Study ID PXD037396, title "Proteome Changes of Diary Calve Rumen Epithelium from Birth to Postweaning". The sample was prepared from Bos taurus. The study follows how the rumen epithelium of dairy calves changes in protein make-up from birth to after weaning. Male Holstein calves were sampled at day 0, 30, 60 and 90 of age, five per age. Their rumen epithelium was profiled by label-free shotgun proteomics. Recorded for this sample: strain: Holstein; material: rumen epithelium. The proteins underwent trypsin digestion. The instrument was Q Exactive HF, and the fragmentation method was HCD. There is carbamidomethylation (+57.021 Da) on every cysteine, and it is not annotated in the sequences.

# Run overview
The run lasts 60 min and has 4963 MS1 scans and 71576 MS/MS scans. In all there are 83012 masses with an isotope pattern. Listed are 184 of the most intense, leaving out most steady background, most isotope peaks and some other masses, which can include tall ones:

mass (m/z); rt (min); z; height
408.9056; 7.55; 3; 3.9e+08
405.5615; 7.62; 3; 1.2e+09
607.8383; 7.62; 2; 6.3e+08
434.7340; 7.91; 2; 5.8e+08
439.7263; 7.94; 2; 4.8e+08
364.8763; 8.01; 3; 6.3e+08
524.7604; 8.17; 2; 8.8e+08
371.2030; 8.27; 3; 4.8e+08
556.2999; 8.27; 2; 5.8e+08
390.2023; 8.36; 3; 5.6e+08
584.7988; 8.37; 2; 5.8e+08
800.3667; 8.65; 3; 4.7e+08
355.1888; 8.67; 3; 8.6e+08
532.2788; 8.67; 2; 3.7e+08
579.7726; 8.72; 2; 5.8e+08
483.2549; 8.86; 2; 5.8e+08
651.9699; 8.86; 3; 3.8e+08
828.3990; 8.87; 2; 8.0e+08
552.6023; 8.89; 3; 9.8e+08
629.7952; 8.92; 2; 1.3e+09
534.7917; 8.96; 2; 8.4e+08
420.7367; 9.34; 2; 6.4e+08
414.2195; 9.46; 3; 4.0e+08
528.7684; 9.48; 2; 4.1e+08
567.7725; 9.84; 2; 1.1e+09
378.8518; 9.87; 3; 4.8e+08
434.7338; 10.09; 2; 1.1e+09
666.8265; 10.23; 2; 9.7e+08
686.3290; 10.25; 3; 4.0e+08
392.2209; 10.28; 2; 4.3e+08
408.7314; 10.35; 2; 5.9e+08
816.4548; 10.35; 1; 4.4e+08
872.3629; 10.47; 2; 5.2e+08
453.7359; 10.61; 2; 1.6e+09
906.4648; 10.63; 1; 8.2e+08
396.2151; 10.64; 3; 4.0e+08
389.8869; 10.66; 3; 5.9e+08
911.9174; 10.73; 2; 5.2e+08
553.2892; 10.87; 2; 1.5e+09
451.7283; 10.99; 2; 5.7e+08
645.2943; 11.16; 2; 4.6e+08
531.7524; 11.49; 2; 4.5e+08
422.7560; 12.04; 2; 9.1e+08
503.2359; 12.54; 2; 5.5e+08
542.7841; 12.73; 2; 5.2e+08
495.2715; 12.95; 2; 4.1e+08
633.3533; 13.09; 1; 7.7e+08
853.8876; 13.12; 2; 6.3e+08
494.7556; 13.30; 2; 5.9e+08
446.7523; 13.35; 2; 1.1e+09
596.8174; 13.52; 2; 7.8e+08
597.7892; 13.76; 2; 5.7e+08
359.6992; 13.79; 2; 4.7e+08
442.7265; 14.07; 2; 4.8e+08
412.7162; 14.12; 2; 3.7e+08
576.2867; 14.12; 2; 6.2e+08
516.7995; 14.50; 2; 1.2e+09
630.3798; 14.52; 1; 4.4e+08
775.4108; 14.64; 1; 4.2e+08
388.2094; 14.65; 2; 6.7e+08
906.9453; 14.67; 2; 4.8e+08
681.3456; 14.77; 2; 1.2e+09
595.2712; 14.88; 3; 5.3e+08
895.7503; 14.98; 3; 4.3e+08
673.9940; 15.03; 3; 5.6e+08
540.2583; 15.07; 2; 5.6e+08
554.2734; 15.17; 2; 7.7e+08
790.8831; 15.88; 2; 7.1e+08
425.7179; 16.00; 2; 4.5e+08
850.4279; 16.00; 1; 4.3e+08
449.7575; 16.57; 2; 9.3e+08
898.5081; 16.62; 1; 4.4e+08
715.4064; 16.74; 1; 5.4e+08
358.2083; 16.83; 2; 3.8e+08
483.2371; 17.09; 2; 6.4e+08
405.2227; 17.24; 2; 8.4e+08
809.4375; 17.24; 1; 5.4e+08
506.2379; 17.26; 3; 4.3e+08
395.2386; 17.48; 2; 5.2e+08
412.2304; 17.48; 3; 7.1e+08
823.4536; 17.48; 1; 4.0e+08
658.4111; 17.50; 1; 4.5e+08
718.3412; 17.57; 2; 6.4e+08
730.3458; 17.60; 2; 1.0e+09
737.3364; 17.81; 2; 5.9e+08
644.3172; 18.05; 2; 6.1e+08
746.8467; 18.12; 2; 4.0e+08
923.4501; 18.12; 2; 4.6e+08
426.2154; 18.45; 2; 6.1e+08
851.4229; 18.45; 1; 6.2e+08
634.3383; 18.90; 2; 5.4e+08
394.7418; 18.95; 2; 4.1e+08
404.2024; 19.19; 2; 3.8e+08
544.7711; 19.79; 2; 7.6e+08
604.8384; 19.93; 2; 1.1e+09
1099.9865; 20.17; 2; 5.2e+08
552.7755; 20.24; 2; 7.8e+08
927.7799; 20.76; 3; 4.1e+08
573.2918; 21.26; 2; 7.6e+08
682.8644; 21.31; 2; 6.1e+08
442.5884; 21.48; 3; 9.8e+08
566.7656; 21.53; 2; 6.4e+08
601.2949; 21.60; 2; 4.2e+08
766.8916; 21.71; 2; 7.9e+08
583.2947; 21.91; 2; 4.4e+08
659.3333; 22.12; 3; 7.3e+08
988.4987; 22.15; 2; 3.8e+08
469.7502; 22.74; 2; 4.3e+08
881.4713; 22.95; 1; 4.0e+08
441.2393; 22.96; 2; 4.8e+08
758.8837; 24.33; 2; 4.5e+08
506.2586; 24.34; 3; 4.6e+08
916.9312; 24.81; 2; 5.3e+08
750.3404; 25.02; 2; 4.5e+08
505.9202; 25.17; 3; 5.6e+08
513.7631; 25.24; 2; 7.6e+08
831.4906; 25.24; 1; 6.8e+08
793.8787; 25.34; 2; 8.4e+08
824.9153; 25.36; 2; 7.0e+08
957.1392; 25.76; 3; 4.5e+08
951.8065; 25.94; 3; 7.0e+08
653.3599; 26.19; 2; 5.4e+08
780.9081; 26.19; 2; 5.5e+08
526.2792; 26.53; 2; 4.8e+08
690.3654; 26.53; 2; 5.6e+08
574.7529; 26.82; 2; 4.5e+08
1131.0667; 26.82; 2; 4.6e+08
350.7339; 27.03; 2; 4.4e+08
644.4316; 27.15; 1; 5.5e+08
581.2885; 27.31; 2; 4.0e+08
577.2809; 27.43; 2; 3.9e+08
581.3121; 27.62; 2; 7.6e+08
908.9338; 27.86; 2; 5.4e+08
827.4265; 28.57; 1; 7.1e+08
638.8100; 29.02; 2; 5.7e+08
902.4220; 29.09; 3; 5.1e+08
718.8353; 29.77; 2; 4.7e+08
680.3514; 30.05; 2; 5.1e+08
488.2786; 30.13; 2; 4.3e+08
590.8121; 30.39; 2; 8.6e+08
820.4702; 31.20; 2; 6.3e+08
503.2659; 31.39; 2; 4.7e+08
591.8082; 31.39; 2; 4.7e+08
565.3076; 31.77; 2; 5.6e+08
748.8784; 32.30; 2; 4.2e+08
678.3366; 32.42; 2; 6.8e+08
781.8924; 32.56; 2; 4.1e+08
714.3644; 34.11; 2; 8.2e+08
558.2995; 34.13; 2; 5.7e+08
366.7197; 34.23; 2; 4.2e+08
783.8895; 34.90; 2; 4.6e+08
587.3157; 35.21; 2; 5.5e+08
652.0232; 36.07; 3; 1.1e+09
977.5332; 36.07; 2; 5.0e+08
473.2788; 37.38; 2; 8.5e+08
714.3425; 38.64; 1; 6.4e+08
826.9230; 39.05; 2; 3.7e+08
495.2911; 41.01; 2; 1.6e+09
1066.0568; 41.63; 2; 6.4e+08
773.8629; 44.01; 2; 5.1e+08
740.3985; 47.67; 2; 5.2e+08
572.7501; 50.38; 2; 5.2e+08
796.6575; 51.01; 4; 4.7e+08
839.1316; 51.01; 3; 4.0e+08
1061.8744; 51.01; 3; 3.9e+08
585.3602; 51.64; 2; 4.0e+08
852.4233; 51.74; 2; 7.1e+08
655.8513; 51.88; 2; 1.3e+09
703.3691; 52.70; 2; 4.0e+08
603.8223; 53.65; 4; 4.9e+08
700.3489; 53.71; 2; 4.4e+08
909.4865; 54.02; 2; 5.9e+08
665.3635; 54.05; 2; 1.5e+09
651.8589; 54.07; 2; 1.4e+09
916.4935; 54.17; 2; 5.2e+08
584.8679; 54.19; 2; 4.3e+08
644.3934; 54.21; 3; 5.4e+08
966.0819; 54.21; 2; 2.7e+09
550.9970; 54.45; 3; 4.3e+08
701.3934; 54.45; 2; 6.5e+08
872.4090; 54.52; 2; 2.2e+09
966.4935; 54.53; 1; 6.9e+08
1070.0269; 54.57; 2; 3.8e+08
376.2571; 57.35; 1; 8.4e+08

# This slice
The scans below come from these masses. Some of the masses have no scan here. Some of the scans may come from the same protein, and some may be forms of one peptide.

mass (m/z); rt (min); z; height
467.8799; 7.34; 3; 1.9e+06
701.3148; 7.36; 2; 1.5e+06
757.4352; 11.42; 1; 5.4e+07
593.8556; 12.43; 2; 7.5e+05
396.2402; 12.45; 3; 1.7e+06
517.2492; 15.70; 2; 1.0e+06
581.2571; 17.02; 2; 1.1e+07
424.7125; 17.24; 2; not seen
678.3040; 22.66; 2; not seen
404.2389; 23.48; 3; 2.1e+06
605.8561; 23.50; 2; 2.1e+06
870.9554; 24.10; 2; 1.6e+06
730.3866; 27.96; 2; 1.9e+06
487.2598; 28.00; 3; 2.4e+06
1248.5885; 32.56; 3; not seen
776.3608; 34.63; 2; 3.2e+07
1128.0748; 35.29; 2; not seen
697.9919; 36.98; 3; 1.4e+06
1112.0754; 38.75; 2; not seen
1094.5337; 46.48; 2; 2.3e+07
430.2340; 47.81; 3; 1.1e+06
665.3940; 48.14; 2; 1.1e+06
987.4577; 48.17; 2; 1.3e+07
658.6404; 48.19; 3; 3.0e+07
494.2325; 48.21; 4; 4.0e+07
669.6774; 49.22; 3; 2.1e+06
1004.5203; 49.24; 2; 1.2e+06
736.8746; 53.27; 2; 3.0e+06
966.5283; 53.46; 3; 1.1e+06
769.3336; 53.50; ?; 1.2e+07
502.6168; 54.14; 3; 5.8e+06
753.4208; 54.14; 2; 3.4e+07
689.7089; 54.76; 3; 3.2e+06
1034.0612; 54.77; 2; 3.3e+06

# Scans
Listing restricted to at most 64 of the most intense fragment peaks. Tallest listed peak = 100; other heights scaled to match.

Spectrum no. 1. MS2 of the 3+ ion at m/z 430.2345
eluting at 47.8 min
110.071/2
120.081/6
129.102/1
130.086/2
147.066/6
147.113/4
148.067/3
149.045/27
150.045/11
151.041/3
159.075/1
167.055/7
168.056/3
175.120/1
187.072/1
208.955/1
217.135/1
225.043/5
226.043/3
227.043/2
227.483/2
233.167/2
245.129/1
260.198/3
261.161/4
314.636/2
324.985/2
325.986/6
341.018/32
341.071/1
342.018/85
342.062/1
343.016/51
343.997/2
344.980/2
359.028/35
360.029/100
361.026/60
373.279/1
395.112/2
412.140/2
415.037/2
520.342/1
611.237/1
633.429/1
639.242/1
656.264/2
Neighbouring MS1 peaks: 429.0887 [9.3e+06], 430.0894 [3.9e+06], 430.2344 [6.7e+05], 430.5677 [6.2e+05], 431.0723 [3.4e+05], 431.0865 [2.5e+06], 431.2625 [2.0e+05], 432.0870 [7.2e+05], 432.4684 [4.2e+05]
Fragment assignments:
y1 +K: 147.113
y2 +I: 260.198
y3 +L: 373.279
y4 +F: 520.342
y5 +L: 633.429
b3 +CNH: 412.140
b5 +PF: 656.264
y1-H2O: 129.102
y1-NH3: 130.086
b3-NH3: 395.112
b5-NH3: 639.242
Imm-H: 110.071
Imm-F: 120.081
Candidate: CNHPFLFLIK (prob. 0.90)
Source protein: Serpin domain-containing protein (LOC100337223, A0AAA9S3X6)

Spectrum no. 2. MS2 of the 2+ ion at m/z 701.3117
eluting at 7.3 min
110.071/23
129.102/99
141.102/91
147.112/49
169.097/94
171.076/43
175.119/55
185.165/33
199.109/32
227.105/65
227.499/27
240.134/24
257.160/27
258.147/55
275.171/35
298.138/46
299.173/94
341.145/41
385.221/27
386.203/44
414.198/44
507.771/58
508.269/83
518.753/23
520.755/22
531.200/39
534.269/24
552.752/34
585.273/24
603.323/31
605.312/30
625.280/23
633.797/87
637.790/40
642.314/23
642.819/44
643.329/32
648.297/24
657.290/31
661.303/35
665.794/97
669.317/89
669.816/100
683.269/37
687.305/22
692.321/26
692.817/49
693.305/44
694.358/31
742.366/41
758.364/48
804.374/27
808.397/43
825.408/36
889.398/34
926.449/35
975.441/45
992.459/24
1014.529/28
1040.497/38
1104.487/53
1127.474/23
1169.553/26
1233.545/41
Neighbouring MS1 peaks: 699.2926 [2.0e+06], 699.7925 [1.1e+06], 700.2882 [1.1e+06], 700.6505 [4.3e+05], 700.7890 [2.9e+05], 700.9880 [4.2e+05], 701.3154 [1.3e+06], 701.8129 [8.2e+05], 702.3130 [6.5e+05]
Fragment assignments:
y1 +K: 147.112
y2 +Q: 275.171
y4 +MQ: 534.269
y5 +A: 605.312
y6 +H: 742.366
y7 +M[Oxidation]: 889.398
y9 +NT: 1104.487
y9^2: 552.752
y10 +E: 1233.545
y11^2 +P: 665.794
b2 +AP: 169.097
b3 +E: 298.138
b10: 1127.474
y1-H2O: 129.102
y2-H2O: 257.160
y2-NH3: 258.147
y3-H2O: 385.221
y3-NH3: 386.203
y7-CH4SO: 825.408
y8-CH4SO: 926.449
y9-CH4SO: 1040.497
y11-CH4SO^2: 633.797
y11-NH3^2: 657.290
a2: 141.102
prec-CH4SO^2: 669.317
prec-H2O^2: 692.321
prec-NH3^2: 692.817
internal PEN: 341.145
Imm-H: 110.071
prec-CH4SO^2 iso1: 669.816
Candidate: APENTM[Oxidation]HAMQQK (prob. 0.99)
Source protein: Alpha-actinin-1 (ACTN1, Q3B7N2)

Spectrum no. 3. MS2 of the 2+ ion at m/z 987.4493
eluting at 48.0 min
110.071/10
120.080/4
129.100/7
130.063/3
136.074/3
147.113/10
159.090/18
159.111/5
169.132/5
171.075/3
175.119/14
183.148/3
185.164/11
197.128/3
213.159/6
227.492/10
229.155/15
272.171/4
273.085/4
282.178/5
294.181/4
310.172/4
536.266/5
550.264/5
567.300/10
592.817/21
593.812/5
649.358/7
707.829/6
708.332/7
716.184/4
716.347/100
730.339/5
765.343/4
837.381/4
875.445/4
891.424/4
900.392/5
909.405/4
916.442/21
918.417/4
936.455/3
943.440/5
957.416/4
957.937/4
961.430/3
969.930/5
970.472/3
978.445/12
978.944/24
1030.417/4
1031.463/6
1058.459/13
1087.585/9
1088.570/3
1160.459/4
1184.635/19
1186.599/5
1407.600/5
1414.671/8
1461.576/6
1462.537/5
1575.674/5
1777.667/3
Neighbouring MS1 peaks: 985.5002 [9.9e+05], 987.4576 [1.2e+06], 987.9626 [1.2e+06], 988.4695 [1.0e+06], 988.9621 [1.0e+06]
Fragment assignments:
y1 +R: 175.119
y5: 567.300
y7 +WY: 916.442
y8 +D: 1031.463
y11^2 +PFR: 716.347
b8: 943.440
b9 +D: 1058.459
b11 +WY: 1407.600
b13 +PA: 1575.674
b15^2 +HS: 900.392
y5-NH3: 550.264
y11-NH3: 1414.671
y11-NH3^2: 707.829
y12-NH3^2: 765.343
prec-H2O^2: 978.445
prec-NH3^2: 978.944
Imm-H: 110.071
Imm-F: 120.080
Imm-Y: 136.074
Imm-W: 159.090
y11-NH3^2 iso1: 708.332
Candidate: GPSWDPFRDWYPAHSR (prob. 0.90)
Source protein: Heat shock protein beta-1 (HSPB1, Q3T149)

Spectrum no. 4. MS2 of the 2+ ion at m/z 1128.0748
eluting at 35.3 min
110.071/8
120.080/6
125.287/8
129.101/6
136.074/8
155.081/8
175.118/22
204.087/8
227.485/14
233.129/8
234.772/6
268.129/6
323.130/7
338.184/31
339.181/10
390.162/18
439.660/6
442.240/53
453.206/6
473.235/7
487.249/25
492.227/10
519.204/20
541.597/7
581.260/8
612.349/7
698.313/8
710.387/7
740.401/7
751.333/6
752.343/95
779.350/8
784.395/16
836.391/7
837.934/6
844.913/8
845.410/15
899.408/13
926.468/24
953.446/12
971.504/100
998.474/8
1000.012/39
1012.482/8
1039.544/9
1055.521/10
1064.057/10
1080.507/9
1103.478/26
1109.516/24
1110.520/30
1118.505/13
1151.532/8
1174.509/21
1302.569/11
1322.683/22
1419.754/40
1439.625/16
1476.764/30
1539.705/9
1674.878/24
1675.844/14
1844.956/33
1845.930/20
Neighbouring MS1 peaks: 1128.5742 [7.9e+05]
Fragment assignments:
y1 +R: 175.118
y4 +P[Oxidation]GP: 442.240
y6 +GI: 612.349
y7 +Q: 740.401
y9 +GE: 926.468
y10 +I: 1039.544
y13 +P[Oxidation]GL: 1322.683
y14 +P: 1419.754
y14^2: 710.387
y15 +G: 1476.764
y17 +PT: 1674.878
y17^2: 837.934
y19 +P[Oxidation]G: 1844.956
y20^2 +P: 971.504
y21^2 +G: 1000.012
y22^2 +Q: 1064.057
b7: 581.260
b10 +PTG: 836.391
y22-NH3^2: 1055.521
internal GP: 155.081
internal GPP[Oxidation]: 268.129
Candidate: GAQGPP[Oxidation]GPTGPP[Oxidation]GLIGEQGIP[Oxidation]GPR (prob. 0.65)
Source protein: Collagen type VI alpha 3 chain (COL6A3, A0AAA9TAB4), if the peptide is right

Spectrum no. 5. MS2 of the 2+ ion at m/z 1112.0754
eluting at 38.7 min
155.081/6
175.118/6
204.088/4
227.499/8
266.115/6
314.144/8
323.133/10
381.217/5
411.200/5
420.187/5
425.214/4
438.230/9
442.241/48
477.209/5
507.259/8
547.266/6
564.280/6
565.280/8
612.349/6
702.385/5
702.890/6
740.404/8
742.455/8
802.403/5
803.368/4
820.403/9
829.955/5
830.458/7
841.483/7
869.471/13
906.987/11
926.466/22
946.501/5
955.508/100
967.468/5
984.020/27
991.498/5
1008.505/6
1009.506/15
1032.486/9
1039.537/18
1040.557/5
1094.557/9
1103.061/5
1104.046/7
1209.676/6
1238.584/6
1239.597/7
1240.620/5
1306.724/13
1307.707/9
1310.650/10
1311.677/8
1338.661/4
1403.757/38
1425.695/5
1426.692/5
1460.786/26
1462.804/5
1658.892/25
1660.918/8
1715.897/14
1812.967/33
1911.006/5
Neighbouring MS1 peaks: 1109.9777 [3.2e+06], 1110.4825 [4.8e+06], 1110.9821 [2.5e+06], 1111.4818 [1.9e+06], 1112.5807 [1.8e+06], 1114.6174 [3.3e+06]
Fragment assignments:
y1 +R: 175.118
y4 +P[Oxidation]GP: 442.241
y6 +GI: 612.349
y7 +Q: 740.404
y9 +GE: 926.466
y10 +I: 1039.537
y12 +GL: 1209.676
y13 +P: 1306.724
y14 +P: 1403.757
y14^2: 702.385
y15 +G: 1460.786
y17 +PT: 1658.892
y17^2: 829.955
y18 +G: 1715.897
y19 +P: 1812.967
y19^2: 906.987
y20^2 +P: 955.508
y21^2 +G: 984.020
b4: 314.144
b5 +P: 411.200
b7 +PG: 565.280
b10 +PTG: 820.403
y4-NH3: 425.214
y20-H2O^2: 946.501
b7-H2O: 547.266
b10-NH3: 803.368
prec-H2O^2: 1103.061
internal GP: 155.081
internal PPGPTG: 507.259
y14^2 iso1: 702.890
y17^2 iso1: 830.458
Candidate: GAQGPPGPTGPPGLIGEQGIP[Oxidation]GPR (prob. 0.70)
Source protein: Collagen type VI alpha 3 chain (COL6A3, A0AAA9TAB4), if the peptide is right

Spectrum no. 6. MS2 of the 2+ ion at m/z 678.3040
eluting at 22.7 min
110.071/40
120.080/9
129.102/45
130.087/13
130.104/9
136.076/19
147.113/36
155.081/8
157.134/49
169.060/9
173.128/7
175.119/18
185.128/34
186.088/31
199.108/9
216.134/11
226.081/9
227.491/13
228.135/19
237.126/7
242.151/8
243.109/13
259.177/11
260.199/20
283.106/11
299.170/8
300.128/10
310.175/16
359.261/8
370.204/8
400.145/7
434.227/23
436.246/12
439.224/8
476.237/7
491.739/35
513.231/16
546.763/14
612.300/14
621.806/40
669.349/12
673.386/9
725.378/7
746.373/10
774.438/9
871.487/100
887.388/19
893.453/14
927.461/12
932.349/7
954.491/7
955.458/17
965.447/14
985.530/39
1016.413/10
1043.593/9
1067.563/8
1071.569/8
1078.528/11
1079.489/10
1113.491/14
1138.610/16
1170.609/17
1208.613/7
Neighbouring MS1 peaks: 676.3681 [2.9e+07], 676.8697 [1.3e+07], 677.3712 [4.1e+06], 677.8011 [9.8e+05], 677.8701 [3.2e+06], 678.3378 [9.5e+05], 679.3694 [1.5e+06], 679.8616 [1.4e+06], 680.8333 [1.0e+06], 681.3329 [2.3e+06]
Fragment assignments:
y1 +K: 147.113
y2 +Y: 310.175
y8: 955.458
y9^2 +H: 546.763
b3 +MMH: 400.145
b8: 932.349
y1-H2O: 129.102
y1-NH3: 130.087
Imm-H: 110.071
Imm-Y: 136.076
y1-H2O iso1: 130.104
Candidate: MMHSNMEALYK picked at isotope +1 (prob. 0.80)
Source protein: DIAPH1 protein (A0ABI0P1R2), if the peptide is right

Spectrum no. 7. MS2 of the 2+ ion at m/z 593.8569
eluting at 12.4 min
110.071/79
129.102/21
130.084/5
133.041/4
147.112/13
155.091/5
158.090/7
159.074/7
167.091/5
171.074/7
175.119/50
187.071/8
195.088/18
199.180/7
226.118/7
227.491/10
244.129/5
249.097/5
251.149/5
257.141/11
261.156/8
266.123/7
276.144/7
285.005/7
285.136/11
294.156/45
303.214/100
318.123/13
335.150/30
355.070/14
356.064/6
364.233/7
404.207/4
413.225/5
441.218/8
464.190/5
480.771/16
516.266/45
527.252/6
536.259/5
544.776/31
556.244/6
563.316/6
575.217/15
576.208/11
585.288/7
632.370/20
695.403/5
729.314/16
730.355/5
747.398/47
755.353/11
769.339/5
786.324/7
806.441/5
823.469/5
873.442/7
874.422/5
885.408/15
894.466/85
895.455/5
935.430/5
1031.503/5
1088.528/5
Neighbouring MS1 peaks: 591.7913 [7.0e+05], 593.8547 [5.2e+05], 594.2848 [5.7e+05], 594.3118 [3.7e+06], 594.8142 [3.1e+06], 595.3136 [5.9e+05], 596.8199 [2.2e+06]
Fragment assignments:
y1 +K: 147.112
y2 +N: 261.156
y7: 823.469
y8^2 +H: 480.771
b3 +LLH: 364.233
y1-H2O: 129.102
y1-NH3: 130.084
y2-NH3: 244.129
a2: 199.180
Imm-H: 110.071
Candidate: LLHQALLHNK (prob. 0.90)
Source protein: Multidrug resistance-associated protein 1 (ABCC3, F1N3Y6)

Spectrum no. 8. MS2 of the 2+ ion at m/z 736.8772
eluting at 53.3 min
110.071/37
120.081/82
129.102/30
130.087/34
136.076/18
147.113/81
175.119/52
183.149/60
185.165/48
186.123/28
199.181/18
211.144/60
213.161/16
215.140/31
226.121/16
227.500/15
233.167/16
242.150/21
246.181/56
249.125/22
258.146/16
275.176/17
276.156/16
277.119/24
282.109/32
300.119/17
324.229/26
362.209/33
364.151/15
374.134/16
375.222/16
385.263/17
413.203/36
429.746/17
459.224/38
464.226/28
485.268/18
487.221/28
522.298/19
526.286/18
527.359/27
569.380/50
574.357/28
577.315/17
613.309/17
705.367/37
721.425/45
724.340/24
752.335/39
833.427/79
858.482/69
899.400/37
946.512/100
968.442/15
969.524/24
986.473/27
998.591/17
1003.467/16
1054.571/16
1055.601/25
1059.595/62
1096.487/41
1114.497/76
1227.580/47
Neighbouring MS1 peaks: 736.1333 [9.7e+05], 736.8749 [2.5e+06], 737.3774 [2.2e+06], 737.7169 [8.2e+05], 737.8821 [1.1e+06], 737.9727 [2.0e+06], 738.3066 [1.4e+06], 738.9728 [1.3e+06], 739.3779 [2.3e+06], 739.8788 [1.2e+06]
Fragment assignments:
y1 +K: 147.113
y2 +V: 246.181
y5 +SQI: 574.357
y6 +F: 721.425
y7 +H: 858.482
y7^2: 429.746
b3 +[Gln->pyro-Glu]-QDF: 374.134
b4 +I: 487.221
b6 +QH: 752.335
b7 +F: 899.400
b9 +SQ: 1114.497
b10 +I: 1227.580
y1-H2O: 129.102
y1-NH3: 130.087
y8-NH3: 969.524
b9-H2O: 1096.487
a4: 459.224
a6: 724.340
Imm-H: 110.071
Imm-F: 120.081
Candidate: [Gln->pyro-Glu]-QDFIQHFSQIVK (prob. 0.99)
Source protein: Farnesyl pyrophosphate synthase (FDPS, Q8WMY2)
Apparently also in the isolation window: DSPLLLQQISAMR/2 at m/z 736.40, with y1 175.119, b3 300.119, b4 413.203, y4 464.226, b5 526.286, y5 577.315, y6 705.367, y7 833.427, y8 946.512, y9 1059.595

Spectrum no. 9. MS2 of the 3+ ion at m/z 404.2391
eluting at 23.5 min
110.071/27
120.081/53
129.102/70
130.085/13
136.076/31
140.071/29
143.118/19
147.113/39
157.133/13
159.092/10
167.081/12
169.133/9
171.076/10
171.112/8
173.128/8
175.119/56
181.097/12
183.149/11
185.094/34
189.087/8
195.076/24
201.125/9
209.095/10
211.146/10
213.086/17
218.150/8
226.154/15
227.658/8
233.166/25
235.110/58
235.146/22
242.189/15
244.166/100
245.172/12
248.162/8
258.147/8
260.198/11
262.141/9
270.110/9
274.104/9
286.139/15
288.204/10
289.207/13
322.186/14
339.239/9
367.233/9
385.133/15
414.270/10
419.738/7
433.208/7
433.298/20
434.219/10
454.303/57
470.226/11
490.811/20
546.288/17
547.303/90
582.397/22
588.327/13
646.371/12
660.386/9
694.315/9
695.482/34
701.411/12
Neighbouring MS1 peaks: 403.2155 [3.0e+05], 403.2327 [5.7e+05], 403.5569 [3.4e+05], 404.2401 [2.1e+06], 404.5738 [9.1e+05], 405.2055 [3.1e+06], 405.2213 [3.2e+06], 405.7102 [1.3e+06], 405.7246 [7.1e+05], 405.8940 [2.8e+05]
Fragment assignments:
y1 +K: 147.113
y2 +P: 244.166
y4 +PL: 454.303
y4^2: 227.658
y5 +K: 582.397
y6 +L: 695.482
y8^2 +GI: 433.298
y9^2 +D: 490.811
y1-H2O: 129.102
y1-NH3: 130.085
y2-H2O: 226.154
y3-H2O: 339.239
b2-H2O: 213.086
b4-H2O: 385.133
internal TDG: 274.104
internal DGI: 286.139
Candidate: ETDGILKPLPK (prob. 0.99)
Source protein: Alanine--tRNA ligase (AARS1, A0AAA9T5V4)

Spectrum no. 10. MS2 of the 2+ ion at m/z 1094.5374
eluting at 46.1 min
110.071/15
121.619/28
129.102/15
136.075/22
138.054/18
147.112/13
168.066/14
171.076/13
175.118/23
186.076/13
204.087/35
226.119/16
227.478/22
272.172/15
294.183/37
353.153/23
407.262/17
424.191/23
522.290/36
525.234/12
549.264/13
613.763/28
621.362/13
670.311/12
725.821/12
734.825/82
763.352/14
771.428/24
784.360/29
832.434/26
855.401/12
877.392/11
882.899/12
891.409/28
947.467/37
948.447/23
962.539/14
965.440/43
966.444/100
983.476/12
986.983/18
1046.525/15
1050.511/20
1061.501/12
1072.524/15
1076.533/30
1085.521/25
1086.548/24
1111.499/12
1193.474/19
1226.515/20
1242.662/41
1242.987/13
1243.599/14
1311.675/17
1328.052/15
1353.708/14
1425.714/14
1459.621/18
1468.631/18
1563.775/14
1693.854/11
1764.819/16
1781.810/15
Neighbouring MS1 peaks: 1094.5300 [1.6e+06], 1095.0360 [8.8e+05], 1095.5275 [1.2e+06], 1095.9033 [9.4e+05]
Fragment assignments:
y1 +K: 147.112
y2 +F: 294.183
y3 +I: 407.262
y4 +D: 522.290
y5 +V: 621.362
y8 +LEV: 962.539
y11 +AYD: 1311.675
y12 +N: 1425.714
y14^2 +TH: 832.434
y17^2 +HAT: 986.983
b3 +NTH: 353.153
b4 +A: 424.191
b5 +T: 525.234
b7 +TH: 763.352
b8 +N: 877.392
b10 +AY: 1111.499
b11 +D: 1226.515
b11^2: 613.763
b12^2 +L: 670.311
b13 +E: 1468.631
b13^2: 734.825
b14^2 +V: 784.360
b16 +VD: 1781.810
b16^2: 891.409
y1-H2O: 129.102
b13-H2O^2: 725.821
b16-NH3^2: 882.899
prec-H2O^2: 1085.521
Imm-H: 110.071
Imm-Y: 136.075
Candidate: NTHATTHNAYDLEVVDIFK (prob. 0.99)
Source protein: Poly [ADP-ribose] polymerase 1 (PARP1, P18493)

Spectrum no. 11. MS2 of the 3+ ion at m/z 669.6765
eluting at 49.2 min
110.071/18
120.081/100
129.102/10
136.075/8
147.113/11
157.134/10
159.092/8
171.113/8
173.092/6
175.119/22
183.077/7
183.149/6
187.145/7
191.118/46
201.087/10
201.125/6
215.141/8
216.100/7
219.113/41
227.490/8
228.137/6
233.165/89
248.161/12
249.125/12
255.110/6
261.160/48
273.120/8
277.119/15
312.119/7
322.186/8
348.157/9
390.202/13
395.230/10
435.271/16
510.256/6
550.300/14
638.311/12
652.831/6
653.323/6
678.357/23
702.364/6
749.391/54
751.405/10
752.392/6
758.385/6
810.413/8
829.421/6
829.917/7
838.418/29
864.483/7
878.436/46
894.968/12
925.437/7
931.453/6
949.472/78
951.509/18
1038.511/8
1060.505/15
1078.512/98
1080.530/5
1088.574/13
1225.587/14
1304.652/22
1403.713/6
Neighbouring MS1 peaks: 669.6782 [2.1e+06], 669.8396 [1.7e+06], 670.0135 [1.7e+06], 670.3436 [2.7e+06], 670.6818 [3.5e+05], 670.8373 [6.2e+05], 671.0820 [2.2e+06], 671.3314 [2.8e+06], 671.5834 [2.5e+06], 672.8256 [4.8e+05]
Fragment assignments:
y1 +K: 147.113
y2 +T: 248.161
y3 +F: 395.230
y4 +D: 510.256
y5 +Q: 638.311
y6 +I: 751.405
y7 +I: 864.483
y8 +S: 951.509
y9 +H: 1088.574
y11 +SE: 1304.652
y11^2: 652.831
y12 +V: 1403.713
y12^2: 702.364
y15^2 +GSQ: 838.418
y16^2 +I: 894.968
b2 +FA: 219.113
b14^2: 749.391
y1-H2O: 129.102
y15-H2O^2: 829.421
y15-NH3^2: 829.917
b10-H2O: 1038.511
a2: 191.118
internal GSQ-H2O: 255.110
internal GSQ: 273.120
Imm-H: 110.071
Imm-F: 120.081
Candidate: FAIGSQVSEHSIIQDFTK (prob. 0.99)
Source protein: DNA replication licensing factor MCM5 (MCM5, Q0V8B7)

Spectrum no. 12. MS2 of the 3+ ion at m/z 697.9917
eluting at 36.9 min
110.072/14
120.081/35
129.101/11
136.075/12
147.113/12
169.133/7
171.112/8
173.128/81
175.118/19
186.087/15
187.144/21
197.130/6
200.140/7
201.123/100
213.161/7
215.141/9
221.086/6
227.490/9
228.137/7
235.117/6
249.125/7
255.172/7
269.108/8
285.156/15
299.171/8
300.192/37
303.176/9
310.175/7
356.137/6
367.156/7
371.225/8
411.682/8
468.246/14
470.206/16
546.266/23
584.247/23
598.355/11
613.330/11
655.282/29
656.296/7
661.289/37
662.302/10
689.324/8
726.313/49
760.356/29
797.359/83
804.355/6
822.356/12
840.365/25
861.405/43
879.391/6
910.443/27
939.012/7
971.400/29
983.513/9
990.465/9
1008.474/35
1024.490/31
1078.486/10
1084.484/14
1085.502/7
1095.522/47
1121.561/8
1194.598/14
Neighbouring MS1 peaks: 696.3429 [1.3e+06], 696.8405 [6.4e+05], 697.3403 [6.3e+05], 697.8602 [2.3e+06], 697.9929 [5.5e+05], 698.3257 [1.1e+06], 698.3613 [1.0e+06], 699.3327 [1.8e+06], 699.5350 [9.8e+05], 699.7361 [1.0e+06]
Fragment assignments:
y1 +R: 175.118
y3 +AG: 303.176
y5 +NE: 546.266
y6 +D: 661.289
y7 +V: 760.356
y8 +T: 861.405
y9 +F: 1008.474
y10 +L: 1121.561
b2 +MH: 269.108
b3 +S: 356.137
b8: 840.365
b9 +M: 971.400
b10 +L: 1084.484
y9-H2O: 990.465
b8-H2O: 822.356
b8-H2O^2: 411.682
Imm-H: 110.072
Imm-F: 120.081
Candidate: MHSPQTSAMLFTVDNEAGR (prob. 0.99)
Source protein: Alanine--tRNA ligase (AARS1, A0AAA9T5V4)

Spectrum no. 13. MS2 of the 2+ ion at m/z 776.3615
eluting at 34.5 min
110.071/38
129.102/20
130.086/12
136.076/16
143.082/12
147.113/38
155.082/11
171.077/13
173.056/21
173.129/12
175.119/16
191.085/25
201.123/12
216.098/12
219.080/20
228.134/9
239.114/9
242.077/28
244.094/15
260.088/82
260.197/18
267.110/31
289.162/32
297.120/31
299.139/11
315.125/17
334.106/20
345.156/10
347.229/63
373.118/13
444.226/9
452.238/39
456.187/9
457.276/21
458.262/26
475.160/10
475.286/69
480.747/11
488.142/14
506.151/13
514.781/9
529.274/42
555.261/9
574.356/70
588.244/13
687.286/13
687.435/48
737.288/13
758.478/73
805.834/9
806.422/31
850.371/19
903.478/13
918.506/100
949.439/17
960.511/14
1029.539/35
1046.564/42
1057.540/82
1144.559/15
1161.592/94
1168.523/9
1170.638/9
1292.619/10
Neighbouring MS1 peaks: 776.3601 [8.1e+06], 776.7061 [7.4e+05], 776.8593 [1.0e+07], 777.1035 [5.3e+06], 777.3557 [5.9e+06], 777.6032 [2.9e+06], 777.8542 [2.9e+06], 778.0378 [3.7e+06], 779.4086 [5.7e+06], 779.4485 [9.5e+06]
Fragment assignments:
y1 +K: 147.113
y2 +I: 260.197
y3 +S: 347.229
y4 +Q: 475.286
y5 +V: 574.356
y6 +L: 687.435
y7 +A: 758.478
y8 +C: 918.506
y9 +Q: 1046.564
y10 +D: 1161.592
y11 +M: 1292.619
b2 +GD: 173.056
b3 +S: 260.088
b5 +MD: 506.151
y1-H2O: 129.102
y1-NH3: 130.086
y4-H2O: 457.276
y4-NH3: 458.262
y9-NH3: 1029.539
y9-H2O^2: 514.781
y10-NH3: 1144.559
b3-H2O: 242.077
b4-H2O: 373.118
b5-H2O: 488.142
internal SI-CO: 173.129
internal SM-CO: 191.085
internal SI: 201.123
internal QS: 216.098
internal SM: 219.080
internal VQ: 228.134
internal DQ: 244.094
internal DSM: 334.106
internal CAL: 345.156
internal CALV: 444.226
internal DQCA: 475.160
Candidate: GDSMDQCALVQSIK (prob. 0.99)
Source protein: Collagen type VI alpha 3 chain (COL6A3, A0AAA9TAB4)

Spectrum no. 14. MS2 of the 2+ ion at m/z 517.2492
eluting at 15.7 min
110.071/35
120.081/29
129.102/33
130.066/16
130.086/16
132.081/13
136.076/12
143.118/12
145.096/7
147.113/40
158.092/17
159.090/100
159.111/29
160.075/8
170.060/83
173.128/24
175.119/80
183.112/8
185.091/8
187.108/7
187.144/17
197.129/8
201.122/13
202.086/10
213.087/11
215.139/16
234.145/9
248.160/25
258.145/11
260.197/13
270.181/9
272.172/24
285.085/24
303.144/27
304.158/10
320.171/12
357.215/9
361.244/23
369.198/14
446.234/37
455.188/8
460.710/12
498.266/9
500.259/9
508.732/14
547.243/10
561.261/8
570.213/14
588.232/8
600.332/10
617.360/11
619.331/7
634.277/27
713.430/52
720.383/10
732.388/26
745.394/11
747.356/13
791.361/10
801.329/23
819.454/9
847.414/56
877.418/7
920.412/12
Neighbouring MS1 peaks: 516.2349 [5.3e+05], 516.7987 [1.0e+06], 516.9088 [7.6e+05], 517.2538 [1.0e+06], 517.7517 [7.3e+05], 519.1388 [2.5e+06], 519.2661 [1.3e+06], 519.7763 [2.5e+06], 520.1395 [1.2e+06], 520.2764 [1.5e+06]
Fragment assignments:
y1 +K: 147.113
y2 +I: 260.197
y3 +T: 361.244
y5 +QQ: 617.360
y6 +D: 732.388
y7 +D: 847.414
y1-H2O: 129.102
y1-NH3: 130.086
y5-NH3: 600.332
prec-NH3^2: 508.732
Imm-W: 159.090
Candidate: WDDQQTIK (prob. 0.99)
Source protein: Poly [ADP-ribose] polymerase 1 (PARP1, P18493)

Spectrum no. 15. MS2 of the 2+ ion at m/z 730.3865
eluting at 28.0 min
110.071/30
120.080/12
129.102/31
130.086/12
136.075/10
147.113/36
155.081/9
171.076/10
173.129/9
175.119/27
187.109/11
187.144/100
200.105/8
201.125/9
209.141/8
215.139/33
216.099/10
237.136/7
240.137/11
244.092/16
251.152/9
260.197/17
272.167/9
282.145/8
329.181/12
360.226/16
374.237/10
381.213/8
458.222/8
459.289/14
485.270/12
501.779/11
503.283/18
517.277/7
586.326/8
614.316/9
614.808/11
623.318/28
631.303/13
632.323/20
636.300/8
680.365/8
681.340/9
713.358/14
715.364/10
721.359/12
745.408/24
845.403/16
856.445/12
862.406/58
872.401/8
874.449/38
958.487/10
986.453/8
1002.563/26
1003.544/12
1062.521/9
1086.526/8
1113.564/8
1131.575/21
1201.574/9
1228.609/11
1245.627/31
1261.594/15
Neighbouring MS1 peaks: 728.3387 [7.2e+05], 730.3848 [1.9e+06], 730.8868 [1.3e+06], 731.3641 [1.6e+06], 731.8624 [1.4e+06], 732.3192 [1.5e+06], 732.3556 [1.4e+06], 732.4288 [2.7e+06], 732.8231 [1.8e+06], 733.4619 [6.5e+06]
Fragment assignments:
y1 +K: 147.113
y2 +L: 260.197
y3 +N: 374.237
y4 +E: 503.283
y5 +E: 632.323
y6 +I: 745.408
y7 +E: 874.449
y8^2 +K: 501.779
y9 +E: 1131.575
y10 +N: 1245.627
y10^2: 623.318
b2 +TL: 215.139
b3 +N: 329.181
b4 +E: 458.222
b5 +K: 586.326
b6 +E: 715.364
b9 +IEE: 1086.526
y1-H2O: 129.102
y1-NH3: 130.086
y4-H2O: 485.270
y5-H2O: 614.316
y7-H2O: 856.445
y9-H2O: 1113.564
y10-NH3: 1228.609
y10-NH3^2: 614.808
a2: 187.144
internal NE-CO: 216.099
internal NE: 244.092
Candidate: TLNEKEIEENLK (prob. 0.99)
Source protein: Arylamine N-acetyltransferase 1 (NAT1, Q1JPA6)

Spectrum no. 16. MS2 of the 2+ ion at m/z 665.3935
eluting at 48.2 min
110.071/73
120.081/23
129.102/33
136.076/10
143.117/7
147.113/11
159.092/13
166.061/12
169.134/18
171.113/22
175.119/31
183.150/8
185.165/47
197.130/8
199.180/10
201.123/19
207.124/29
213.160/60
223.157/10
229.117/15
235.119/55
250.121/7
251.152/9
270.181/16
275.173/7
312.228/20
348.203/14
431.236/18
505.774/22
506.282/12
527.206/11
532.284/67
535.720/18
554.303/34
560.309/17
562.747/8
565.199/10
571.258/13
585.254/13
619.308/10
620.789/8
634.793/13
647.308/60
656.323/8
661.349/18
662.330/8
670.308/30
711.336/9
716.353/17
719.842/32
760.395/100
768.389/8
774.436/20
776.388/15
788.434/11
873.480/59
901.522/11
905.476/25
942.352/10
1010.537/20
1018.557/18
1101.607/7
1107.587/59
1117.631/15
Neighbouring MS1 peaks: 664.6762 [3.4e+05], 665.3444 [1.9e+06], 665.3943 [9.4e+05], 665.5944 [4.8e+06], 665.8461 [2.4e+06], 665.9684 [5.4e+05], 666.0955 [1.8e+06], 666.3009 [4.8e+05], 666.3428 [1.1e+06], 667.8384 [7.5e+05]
Fragment assignments:
y1 +K: 147.113
y2 +Q: 275.173
y5 +GEV: 560.309
y6 +T: 661.349
y7 +L: 774.436
y8 +M: 905.476
y9 +L: 1018.557
y10 +V: 1117.631
b2 +IV: 213.160
b3 +V: 312.228
y1-H2O: 129.102
a2: 185.165
Candidate: IVVLMLTGEVQK (prob. 0.99)
Source protein: Collagen type VI alpha 3 chain (COL6A3, A0AAA9TAB4)

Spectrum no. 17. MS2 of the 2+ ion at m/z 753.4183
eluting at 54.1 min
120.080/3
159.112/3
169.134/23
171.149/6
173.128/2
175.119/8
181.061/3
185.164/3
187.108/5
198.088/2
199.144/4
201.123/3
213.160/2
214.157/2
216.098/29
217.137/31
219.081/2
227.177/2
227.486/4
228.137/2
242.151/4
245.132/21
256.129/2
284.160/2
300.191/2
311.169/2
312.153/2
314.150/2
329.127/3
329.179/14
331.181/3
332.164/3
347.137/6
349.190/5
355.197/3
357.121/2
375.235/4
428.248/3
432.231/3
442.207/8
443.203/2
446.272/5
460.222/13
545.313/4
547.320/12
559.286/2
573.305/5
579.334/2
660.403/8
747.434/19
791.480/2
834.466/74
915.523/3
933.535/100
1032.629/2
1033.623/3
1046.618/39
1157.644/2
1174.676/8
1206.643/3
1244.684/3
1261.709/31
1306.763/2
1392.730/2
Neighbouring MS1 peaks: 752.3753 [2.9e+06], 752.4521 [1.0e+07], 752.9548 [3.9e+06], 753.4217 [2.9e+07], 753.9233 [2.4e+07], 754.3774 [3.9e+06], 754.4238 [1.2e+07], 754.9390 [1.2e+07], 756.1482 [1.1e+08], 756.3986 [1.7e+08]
Fragment assignments:
y1 +R: 175.119
y3 +SL: 375.235
y4 +A: 446.272
y5 +T: 547.320
y6 +I: 660.403
y7 +S: 747.434
y8 +S: 834.466
y9 +V: 933.535
y10 +I: 1046.618
y11 +Q: 1174.676
y12 +S: 1261.709
b2 +LM: 245.132
b3 +S: 332.164
b4 +Q: 460.222
b5 +I: 573.305
y9-H2O: 915.523
y11-NH3: 1157.644
y11-NH3^2: 579.334
y12-NH3: 1244.684
b3-H2O: 314.150
b4-H2O: 442.207
a2: 217.137
a5: 545.313
internal VS-CO: 159.112
internal SI-CO: 173.128
internal IV-CO: 185.164
internal VS: 187.108
internal SQ-H2O: 198.088
internal SI: 201.123
internal IV: 213.160
internal QI-CO: 214.157
internal SQ: 216.098
internal MS: 219.081
internal QI: 242.151
internal IVS: 300.191
internal SQI-H2O: 311.169
internal MSQ-H2O: 329.127
internal SQI: 329.179
internal MSQ: 347.137
internal SQIV: 428.248
Candidate: LMSQIVSSITASLR (prob. 0.99)
Source protein: Tubulin alpha-1C chain (TUBA1C, Q3ZCJ7)

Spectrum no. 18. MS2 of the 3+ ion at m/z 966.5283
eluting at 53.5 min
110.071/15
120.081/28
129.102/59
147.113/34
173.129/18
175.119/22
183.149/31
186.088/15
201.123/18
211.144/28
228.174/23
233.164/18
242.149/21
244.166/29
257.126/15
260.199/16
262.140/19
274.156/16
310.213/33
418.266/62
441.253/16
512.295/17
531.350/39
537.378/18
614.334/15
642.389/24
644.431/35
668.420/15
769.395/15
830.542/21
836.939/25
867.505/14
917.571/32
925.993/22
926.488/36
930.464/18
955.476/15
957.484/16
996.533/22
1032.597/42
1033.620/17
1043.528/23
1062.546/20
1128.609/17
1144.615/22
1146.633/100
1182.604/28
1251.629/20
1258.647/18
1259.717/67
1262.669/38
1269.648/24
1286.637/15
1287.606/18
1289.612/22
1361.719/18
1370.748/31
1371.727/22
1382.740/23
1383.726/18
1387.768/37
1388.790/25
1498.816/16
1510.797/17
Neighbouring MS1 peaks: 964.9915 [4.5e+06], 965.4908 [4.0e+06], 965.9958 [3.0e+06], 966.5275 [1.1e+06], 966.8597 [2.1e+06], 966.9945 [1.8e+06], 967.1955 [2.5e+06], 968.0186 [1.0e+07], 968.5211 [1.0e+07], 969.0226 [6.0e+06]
Fragment assignments:
y1 +K: 147.113
y2 +L: 260.199
y4 +SA: 418.266
y5 +I: 531.350
y6 +I: 644.431
y8 +SV: 830.542
y9 +S: 917.571
y10 +D: 1032.597
y11 +N: 1146.633
y12 +L: 1259.717
y13 +Q: 1387.768
b2 +KV: 228.174
b5 +PIV: 537.378
b6 +M: 668.420
b8 +AQ: 867.505
b11 +EGE: 1182.604
b12 +S: 1269.648
b13 +L: 1382.740
b14 +Q: 1510.797
y1-H2O: 129.102
y4-NH3^2: 201.123
y11-H2O: 1128.609
y13-NH3: 1370.748
y14-NH3: 1498.816
b2-NH3: 211.144
b12-H2O: 1251.629
internal LQ: 242.149
internal QQ: 257.126
internal VPI: 310.213
internal PIVM: 441.253
Candidate: KVPIVMAQEGESLQQLNDSSVIISALK (prob. 0.99)
Source protein: Prostaglandin E synthase 2 (PTGES2, Q66LN0)

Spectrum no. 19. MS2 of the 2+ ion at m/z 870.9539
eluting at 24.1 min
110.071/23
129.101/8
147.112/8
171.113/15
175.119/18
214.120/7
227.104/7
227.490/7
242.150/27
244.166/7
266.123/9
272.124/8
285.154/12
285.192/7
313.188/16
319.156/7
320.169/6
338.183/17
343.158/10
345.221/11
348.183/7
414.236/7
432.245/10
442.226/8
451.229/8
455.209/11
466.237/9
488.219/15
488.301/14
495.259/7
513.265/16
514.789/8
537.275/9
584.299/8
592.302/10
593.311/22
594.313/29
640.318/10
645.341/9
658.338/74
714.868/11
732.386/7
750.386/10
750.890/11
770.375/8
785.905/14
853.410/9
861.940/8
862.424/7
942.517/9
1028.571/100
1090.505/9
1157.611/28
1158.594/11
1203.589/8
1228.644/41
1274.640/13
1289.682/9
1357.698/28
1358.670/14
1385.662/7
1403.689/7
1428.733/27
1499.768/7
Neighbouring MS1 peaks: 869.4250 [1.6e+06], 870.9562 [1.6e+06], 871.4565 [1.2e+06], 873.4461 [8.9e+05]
Fragment assignments:
y1 +R: 175.119
y6: 732.386
y9 +PAK: 1028.571
y9^2: 514.789
y10 +E: 1157.611
y11 +A: 1228.644
y12 +E: 1357.698
y13 +A: 1428.733
y13^2: 714.868
y14 +A: 1499.768
y14^2: 750.386
y15^2 +A: 785.905
b2 +VA: 171.113
b3 +A: 242.150
b4 +A: 313.188
b6 +AE: 513.265
b7 +A: 584.299
b6-H2O: 495.259
a4: 285.192
internal AAA: 214.120
internal EP: 227.104
internal AAE: 272.124
internal AAAA: 285.154
internal AAAE: 343.158
y14^2 iso1: 750.890
Candidate: VAAAAEAEPAKEDLLSR (prob. 0.99)
Source protein: hypoxia-inducible factor-proline dioxygenase (EGLN1, A0A3Q1M2B6)

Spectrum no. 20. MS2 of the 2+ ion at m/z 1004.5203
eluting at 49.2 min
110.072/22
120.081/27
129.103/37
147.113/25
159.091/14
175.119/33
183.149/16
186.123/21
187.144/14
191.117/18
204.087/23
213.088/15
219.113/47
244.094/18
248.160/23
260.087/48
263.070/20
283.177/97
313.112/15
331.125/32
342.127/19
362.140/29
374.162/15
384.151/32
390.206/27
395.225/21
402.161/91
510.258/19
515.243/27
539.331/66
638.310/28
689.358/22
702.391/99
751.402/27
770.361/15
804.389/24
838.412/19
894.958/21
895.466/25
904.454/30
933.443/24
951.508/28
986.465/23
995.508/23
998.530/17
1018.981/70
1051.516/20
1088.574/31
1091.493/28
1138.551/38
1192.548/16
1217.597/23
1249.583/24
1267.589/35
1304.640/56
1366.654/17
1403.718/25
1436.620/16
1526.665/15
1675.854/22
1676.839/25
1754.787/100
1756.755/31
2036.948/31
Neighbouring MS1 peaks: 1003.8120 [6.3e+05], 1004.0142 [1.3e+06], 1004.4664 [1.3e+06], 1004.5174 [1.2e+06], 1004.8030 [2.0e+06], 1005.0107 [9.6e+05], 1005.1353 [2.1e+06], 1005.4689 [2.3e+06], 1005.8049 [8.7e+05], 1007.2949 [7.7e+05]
Fragment assignments:
y1 +K: 147.113
y2 +T: 248.160
y3 +F: 395.225
y4 +D: 510.258
y5 +Q: 638.310
y6 +I: 751.402
y8 +SI: 951.508
y9 +H: 1088.574
y10 +E: 1217.597
y11 +S: 1304.640
y12 +V: 1403.718
y15 +GSQ: 1675.854
y15^2: 838.412
y16^2 +I: 894.958
b2 +FA: 219.113
y1-H2O: 129.103
a2: 191.117
prec-NH3^2: 995.508
Imm-H: 110.072
Imm-F: 120.081
y16^2 iso1: 895.466
Candidate: FAIGSQVSEHSIIQDFTK picked at isotope +1 (prob. 0.99)
Source protein: DNA replication licensing factor MCM5 (MCM5, Q0V8B7)

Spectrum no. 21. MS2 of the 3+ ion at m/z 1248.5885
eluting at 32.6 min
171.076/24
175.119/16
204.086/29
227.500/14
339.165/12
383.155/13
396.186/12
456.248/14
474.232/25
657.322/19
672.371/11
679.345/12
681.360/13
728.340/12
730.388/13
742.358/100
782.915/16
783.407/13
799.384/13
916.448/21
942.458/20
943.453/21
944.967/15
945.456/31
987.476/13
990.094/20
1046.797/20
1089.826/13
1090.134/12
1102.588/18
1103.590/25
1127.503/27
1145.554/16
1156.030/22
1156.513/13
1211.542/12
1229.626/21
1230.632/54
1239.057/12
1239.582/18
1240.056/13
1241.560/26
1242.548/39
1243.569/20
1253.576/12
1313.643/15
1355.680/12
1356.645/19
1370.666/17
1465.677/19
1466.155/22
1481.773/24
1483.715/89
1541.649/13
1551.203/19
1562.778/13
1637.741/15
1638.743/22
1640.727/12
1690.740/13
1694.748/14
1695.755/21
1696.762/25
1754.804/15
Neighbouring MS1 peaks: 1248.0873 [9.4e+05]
Fragment assignments: -
Candidate: unknown

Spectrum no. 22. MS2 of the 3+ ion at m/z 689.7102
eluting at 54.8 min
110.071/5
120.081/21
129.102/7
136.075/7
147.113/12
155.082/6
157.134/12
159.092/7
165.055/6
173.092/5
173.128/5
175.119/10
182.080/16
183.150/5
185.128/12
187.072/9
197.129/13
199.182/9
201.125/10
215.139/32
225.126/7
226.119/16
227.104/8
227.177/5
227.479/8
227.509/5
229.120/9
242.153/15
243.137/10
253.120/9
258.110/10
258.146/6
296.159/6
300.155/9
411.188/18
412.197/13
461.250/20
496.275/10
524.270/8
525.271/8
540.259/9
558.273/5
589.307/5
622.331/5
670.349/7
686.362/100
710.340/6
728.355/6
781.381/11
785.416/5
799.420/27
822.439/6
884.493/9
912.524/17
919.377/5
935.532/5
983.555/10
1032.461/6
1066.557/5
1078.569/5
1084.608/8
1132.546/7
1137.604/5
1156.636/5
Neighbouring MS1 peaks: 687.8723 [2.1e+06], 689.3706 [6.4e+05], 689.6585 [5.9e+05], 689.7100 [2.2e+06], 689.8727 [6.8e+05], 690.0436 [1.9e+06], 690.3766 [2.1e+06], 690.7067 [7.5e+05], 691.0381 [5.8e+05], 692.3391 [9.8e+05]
Fragment assignments:
y1 +K: 147.113
y3 +WQ: 461.250
y4 +Q: 589.307
y5 +P: 686.362
y7 +II: 912.524
y8 +A: 983.555
y9 +T: 1084.608
b2 +EI: 243.137
b7: 728.355
y1-H2O: 129.102
y2-NH3: 258.146
b2-H2O: 225.126
b3-H2O: 296.159
b4-H2O: 411.188
b5-H2O: 524.270
b7-H2O: 710.340
b8-H2O: 781.381
b11-H2O: 1066.557
a2: 215.139
internal AT-H2O: 155.082
internal IA-CO: 157.134
internal AT: 173.092
internal IA: 185.128
internal AD: 187.072
internal II-CO: 199.182
internal DL-CO: 201.125
internal PQ: 226.119
internal II: 227.177
internal DL: 229.120
internal GEA: 258.110
internal IAD: 300.155
internal PQW: 412.197
internal PQWQ: 540.259
Imm-W: 159.092
Candidate: EIADLGEALATAIIPQWQK (prob. 0.99)
Source protein: Alanine--tRNA ligase (AARS1, A0AAA9T5V4)

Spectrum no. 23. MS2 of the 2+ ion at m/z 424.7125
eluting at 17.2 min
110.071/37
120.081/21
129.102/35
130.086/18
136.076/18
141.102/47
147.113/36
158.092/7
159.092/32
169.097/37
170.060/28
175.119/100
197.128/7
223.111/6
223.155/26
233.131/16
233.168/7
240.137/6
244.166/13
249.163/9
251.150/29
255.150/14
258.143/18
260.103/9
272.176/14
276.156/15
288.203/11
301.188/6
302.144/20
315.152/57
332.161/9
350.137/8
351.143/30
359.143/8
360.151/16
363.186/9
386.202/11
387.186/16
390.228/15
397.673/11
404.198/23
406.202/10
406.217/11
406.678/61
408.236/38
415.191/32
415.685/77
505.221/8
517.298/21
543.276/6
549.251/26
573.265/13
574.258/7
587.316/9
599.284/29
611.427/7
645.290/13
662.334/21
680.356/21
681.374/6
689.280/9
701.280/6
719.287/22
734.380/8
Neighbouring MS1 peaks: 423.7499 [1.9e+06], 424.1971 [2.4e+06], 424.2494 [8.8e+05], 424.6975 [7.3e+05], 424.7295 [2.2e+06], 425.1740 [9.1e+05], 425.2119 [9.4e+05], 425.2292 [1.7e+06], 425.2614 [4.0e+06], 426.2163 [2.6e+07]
Fragment assignments:
y1 +K: 147.113
y2 +E: 276.156
y3 +S: 363.186
y5 +GE: 549.251
y6 +L: 662.334
b5: 573.265
y1-H2O: 129.102
y1-NH3: 130.086
y2-H2O: 258.143
a2: 272.176
Imm-W: 159.092
Candidate: WLGESEK (prob. 0.99)
Source protein: Vacuolar protein sorting-associated protein 4B (VPS4B, Q0VD48)

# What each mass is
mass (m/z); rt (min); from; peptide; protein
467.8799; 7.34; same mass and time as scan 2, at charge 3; APENTM[Oxidation]HAMQQK; ACTN1
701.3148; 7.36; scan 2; APENTM[Oxidation]HAMQQK; ACTN1
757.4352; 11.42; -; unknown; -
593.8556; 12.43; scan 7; LLHQALLHNK; ABCC3
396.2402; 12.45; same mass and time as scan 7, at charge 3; LLHQALLHNK; ABCC3
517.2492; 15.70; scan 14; WDDQQTIK; PARP1
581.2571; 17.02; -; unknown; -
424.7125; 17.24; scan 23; WLGESEK; VPS4B
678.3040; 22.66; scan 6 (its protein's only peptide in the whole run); MMHSNMEALYK picked at isotope +1 (uncertain); DIAPH1 protein (A0ABI0P1R2), if the peptide is right (rests on one peptide)
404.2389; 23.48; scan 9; ETDGILKPLPK; AARS1
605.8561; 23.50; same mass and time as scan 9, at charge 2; ETDGILKPLPK; AARS1
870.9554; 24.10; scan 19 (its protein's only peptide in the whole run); VAAAAEAEPAKEDLLSR; EGLN1 (rests on one peptide)
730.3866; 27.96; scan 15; TLNEKEIEENLK; NAT1
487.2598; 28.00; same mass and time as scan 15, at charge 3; TLNEKEIEENLK; NAT1
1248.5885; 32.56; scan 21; unknown; -
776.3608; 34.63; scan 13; GDSMDQCALVQSIK; COL6A3
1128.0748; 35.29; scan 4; GAQGPP[Oxidation]GPTGPP[Oxidation]GLIGEQGIP[Oxidation]GPR (uncertain); COL6A3, if the peptide is right
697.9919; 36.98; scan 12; MHSPQTSAMLFTVDNEAGR; AARS1
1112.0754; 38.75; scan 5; GAQGPPGPTGPPGLIGEQGIP[Oxidation]GPR (uncertain); COL6A3, if the peptide is right
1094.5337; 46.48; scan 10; NTHATTHNAYDLEVVDIFK; PARP1
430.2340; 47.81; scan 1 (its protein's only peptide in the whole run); CNHPFLFLIK; Serpin domain-containing protein (A0AAA9S3X6) (rests on one peptide)
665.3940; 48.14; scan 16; IVVLMLTGEVQK; COL6A3
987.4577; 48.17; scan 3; GPSWDPFRDWYPAHSR; HSPB1
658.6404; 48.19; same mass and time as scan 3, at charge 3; GPSWDPFRDWYPAHSR; HSPB1
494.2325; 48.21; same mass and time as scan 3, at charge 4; GPSWDPFRDWYPAHSR; HSPB1
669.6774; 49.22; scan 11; FAIGSQVSEHSIIQDFTK; MCM5
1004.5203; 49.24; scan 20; FAIGSQVSEHSIIQDFTK picked at isotope +1; MCM5
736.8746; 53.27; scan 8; [Gln->pyro-Glu]-QDFIQHFSQIVK; FDPS
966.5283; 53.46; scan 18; KVPIVMAQEGESLQQLNDSSVIISALK; PTGES2
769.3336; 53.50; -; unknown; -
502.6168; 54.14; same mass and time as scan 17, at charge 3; LMSQIVSSITASLR; TUBA1C
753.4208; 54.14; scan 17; LMSQIVSSITASLR; TUBA1C
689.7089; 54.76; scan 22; EIADLGEALATAIIPQWQK; AARS1
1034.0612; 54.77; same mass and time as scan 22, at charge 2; EIADLGEALATAIIPQWQK; AARS1

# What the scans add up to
- Scans 9, 12 and 22: 3 peptides of Alanine--tRNA ligase (AARS1, A0AAA9T5V4). These scans cover residues 292-302, 861-879 and 947-965 of its 1035 residues.
- Scans 10 and 14: 2 peptides of Poly [ADP-ribose] polymerase 1 (PARP1, P18493). These scans cover residues 79-86 and 822-840 of its 1016 residues.
- Scans 13 and 16: 2 peptides of Collagen type VI alpha 3 chain (COL6A3, A0AAA9TAB4). These scans cover residues 2200-2213 and 2567-2578 of its 3061 residues. Scans 4 and 5 may belong here too.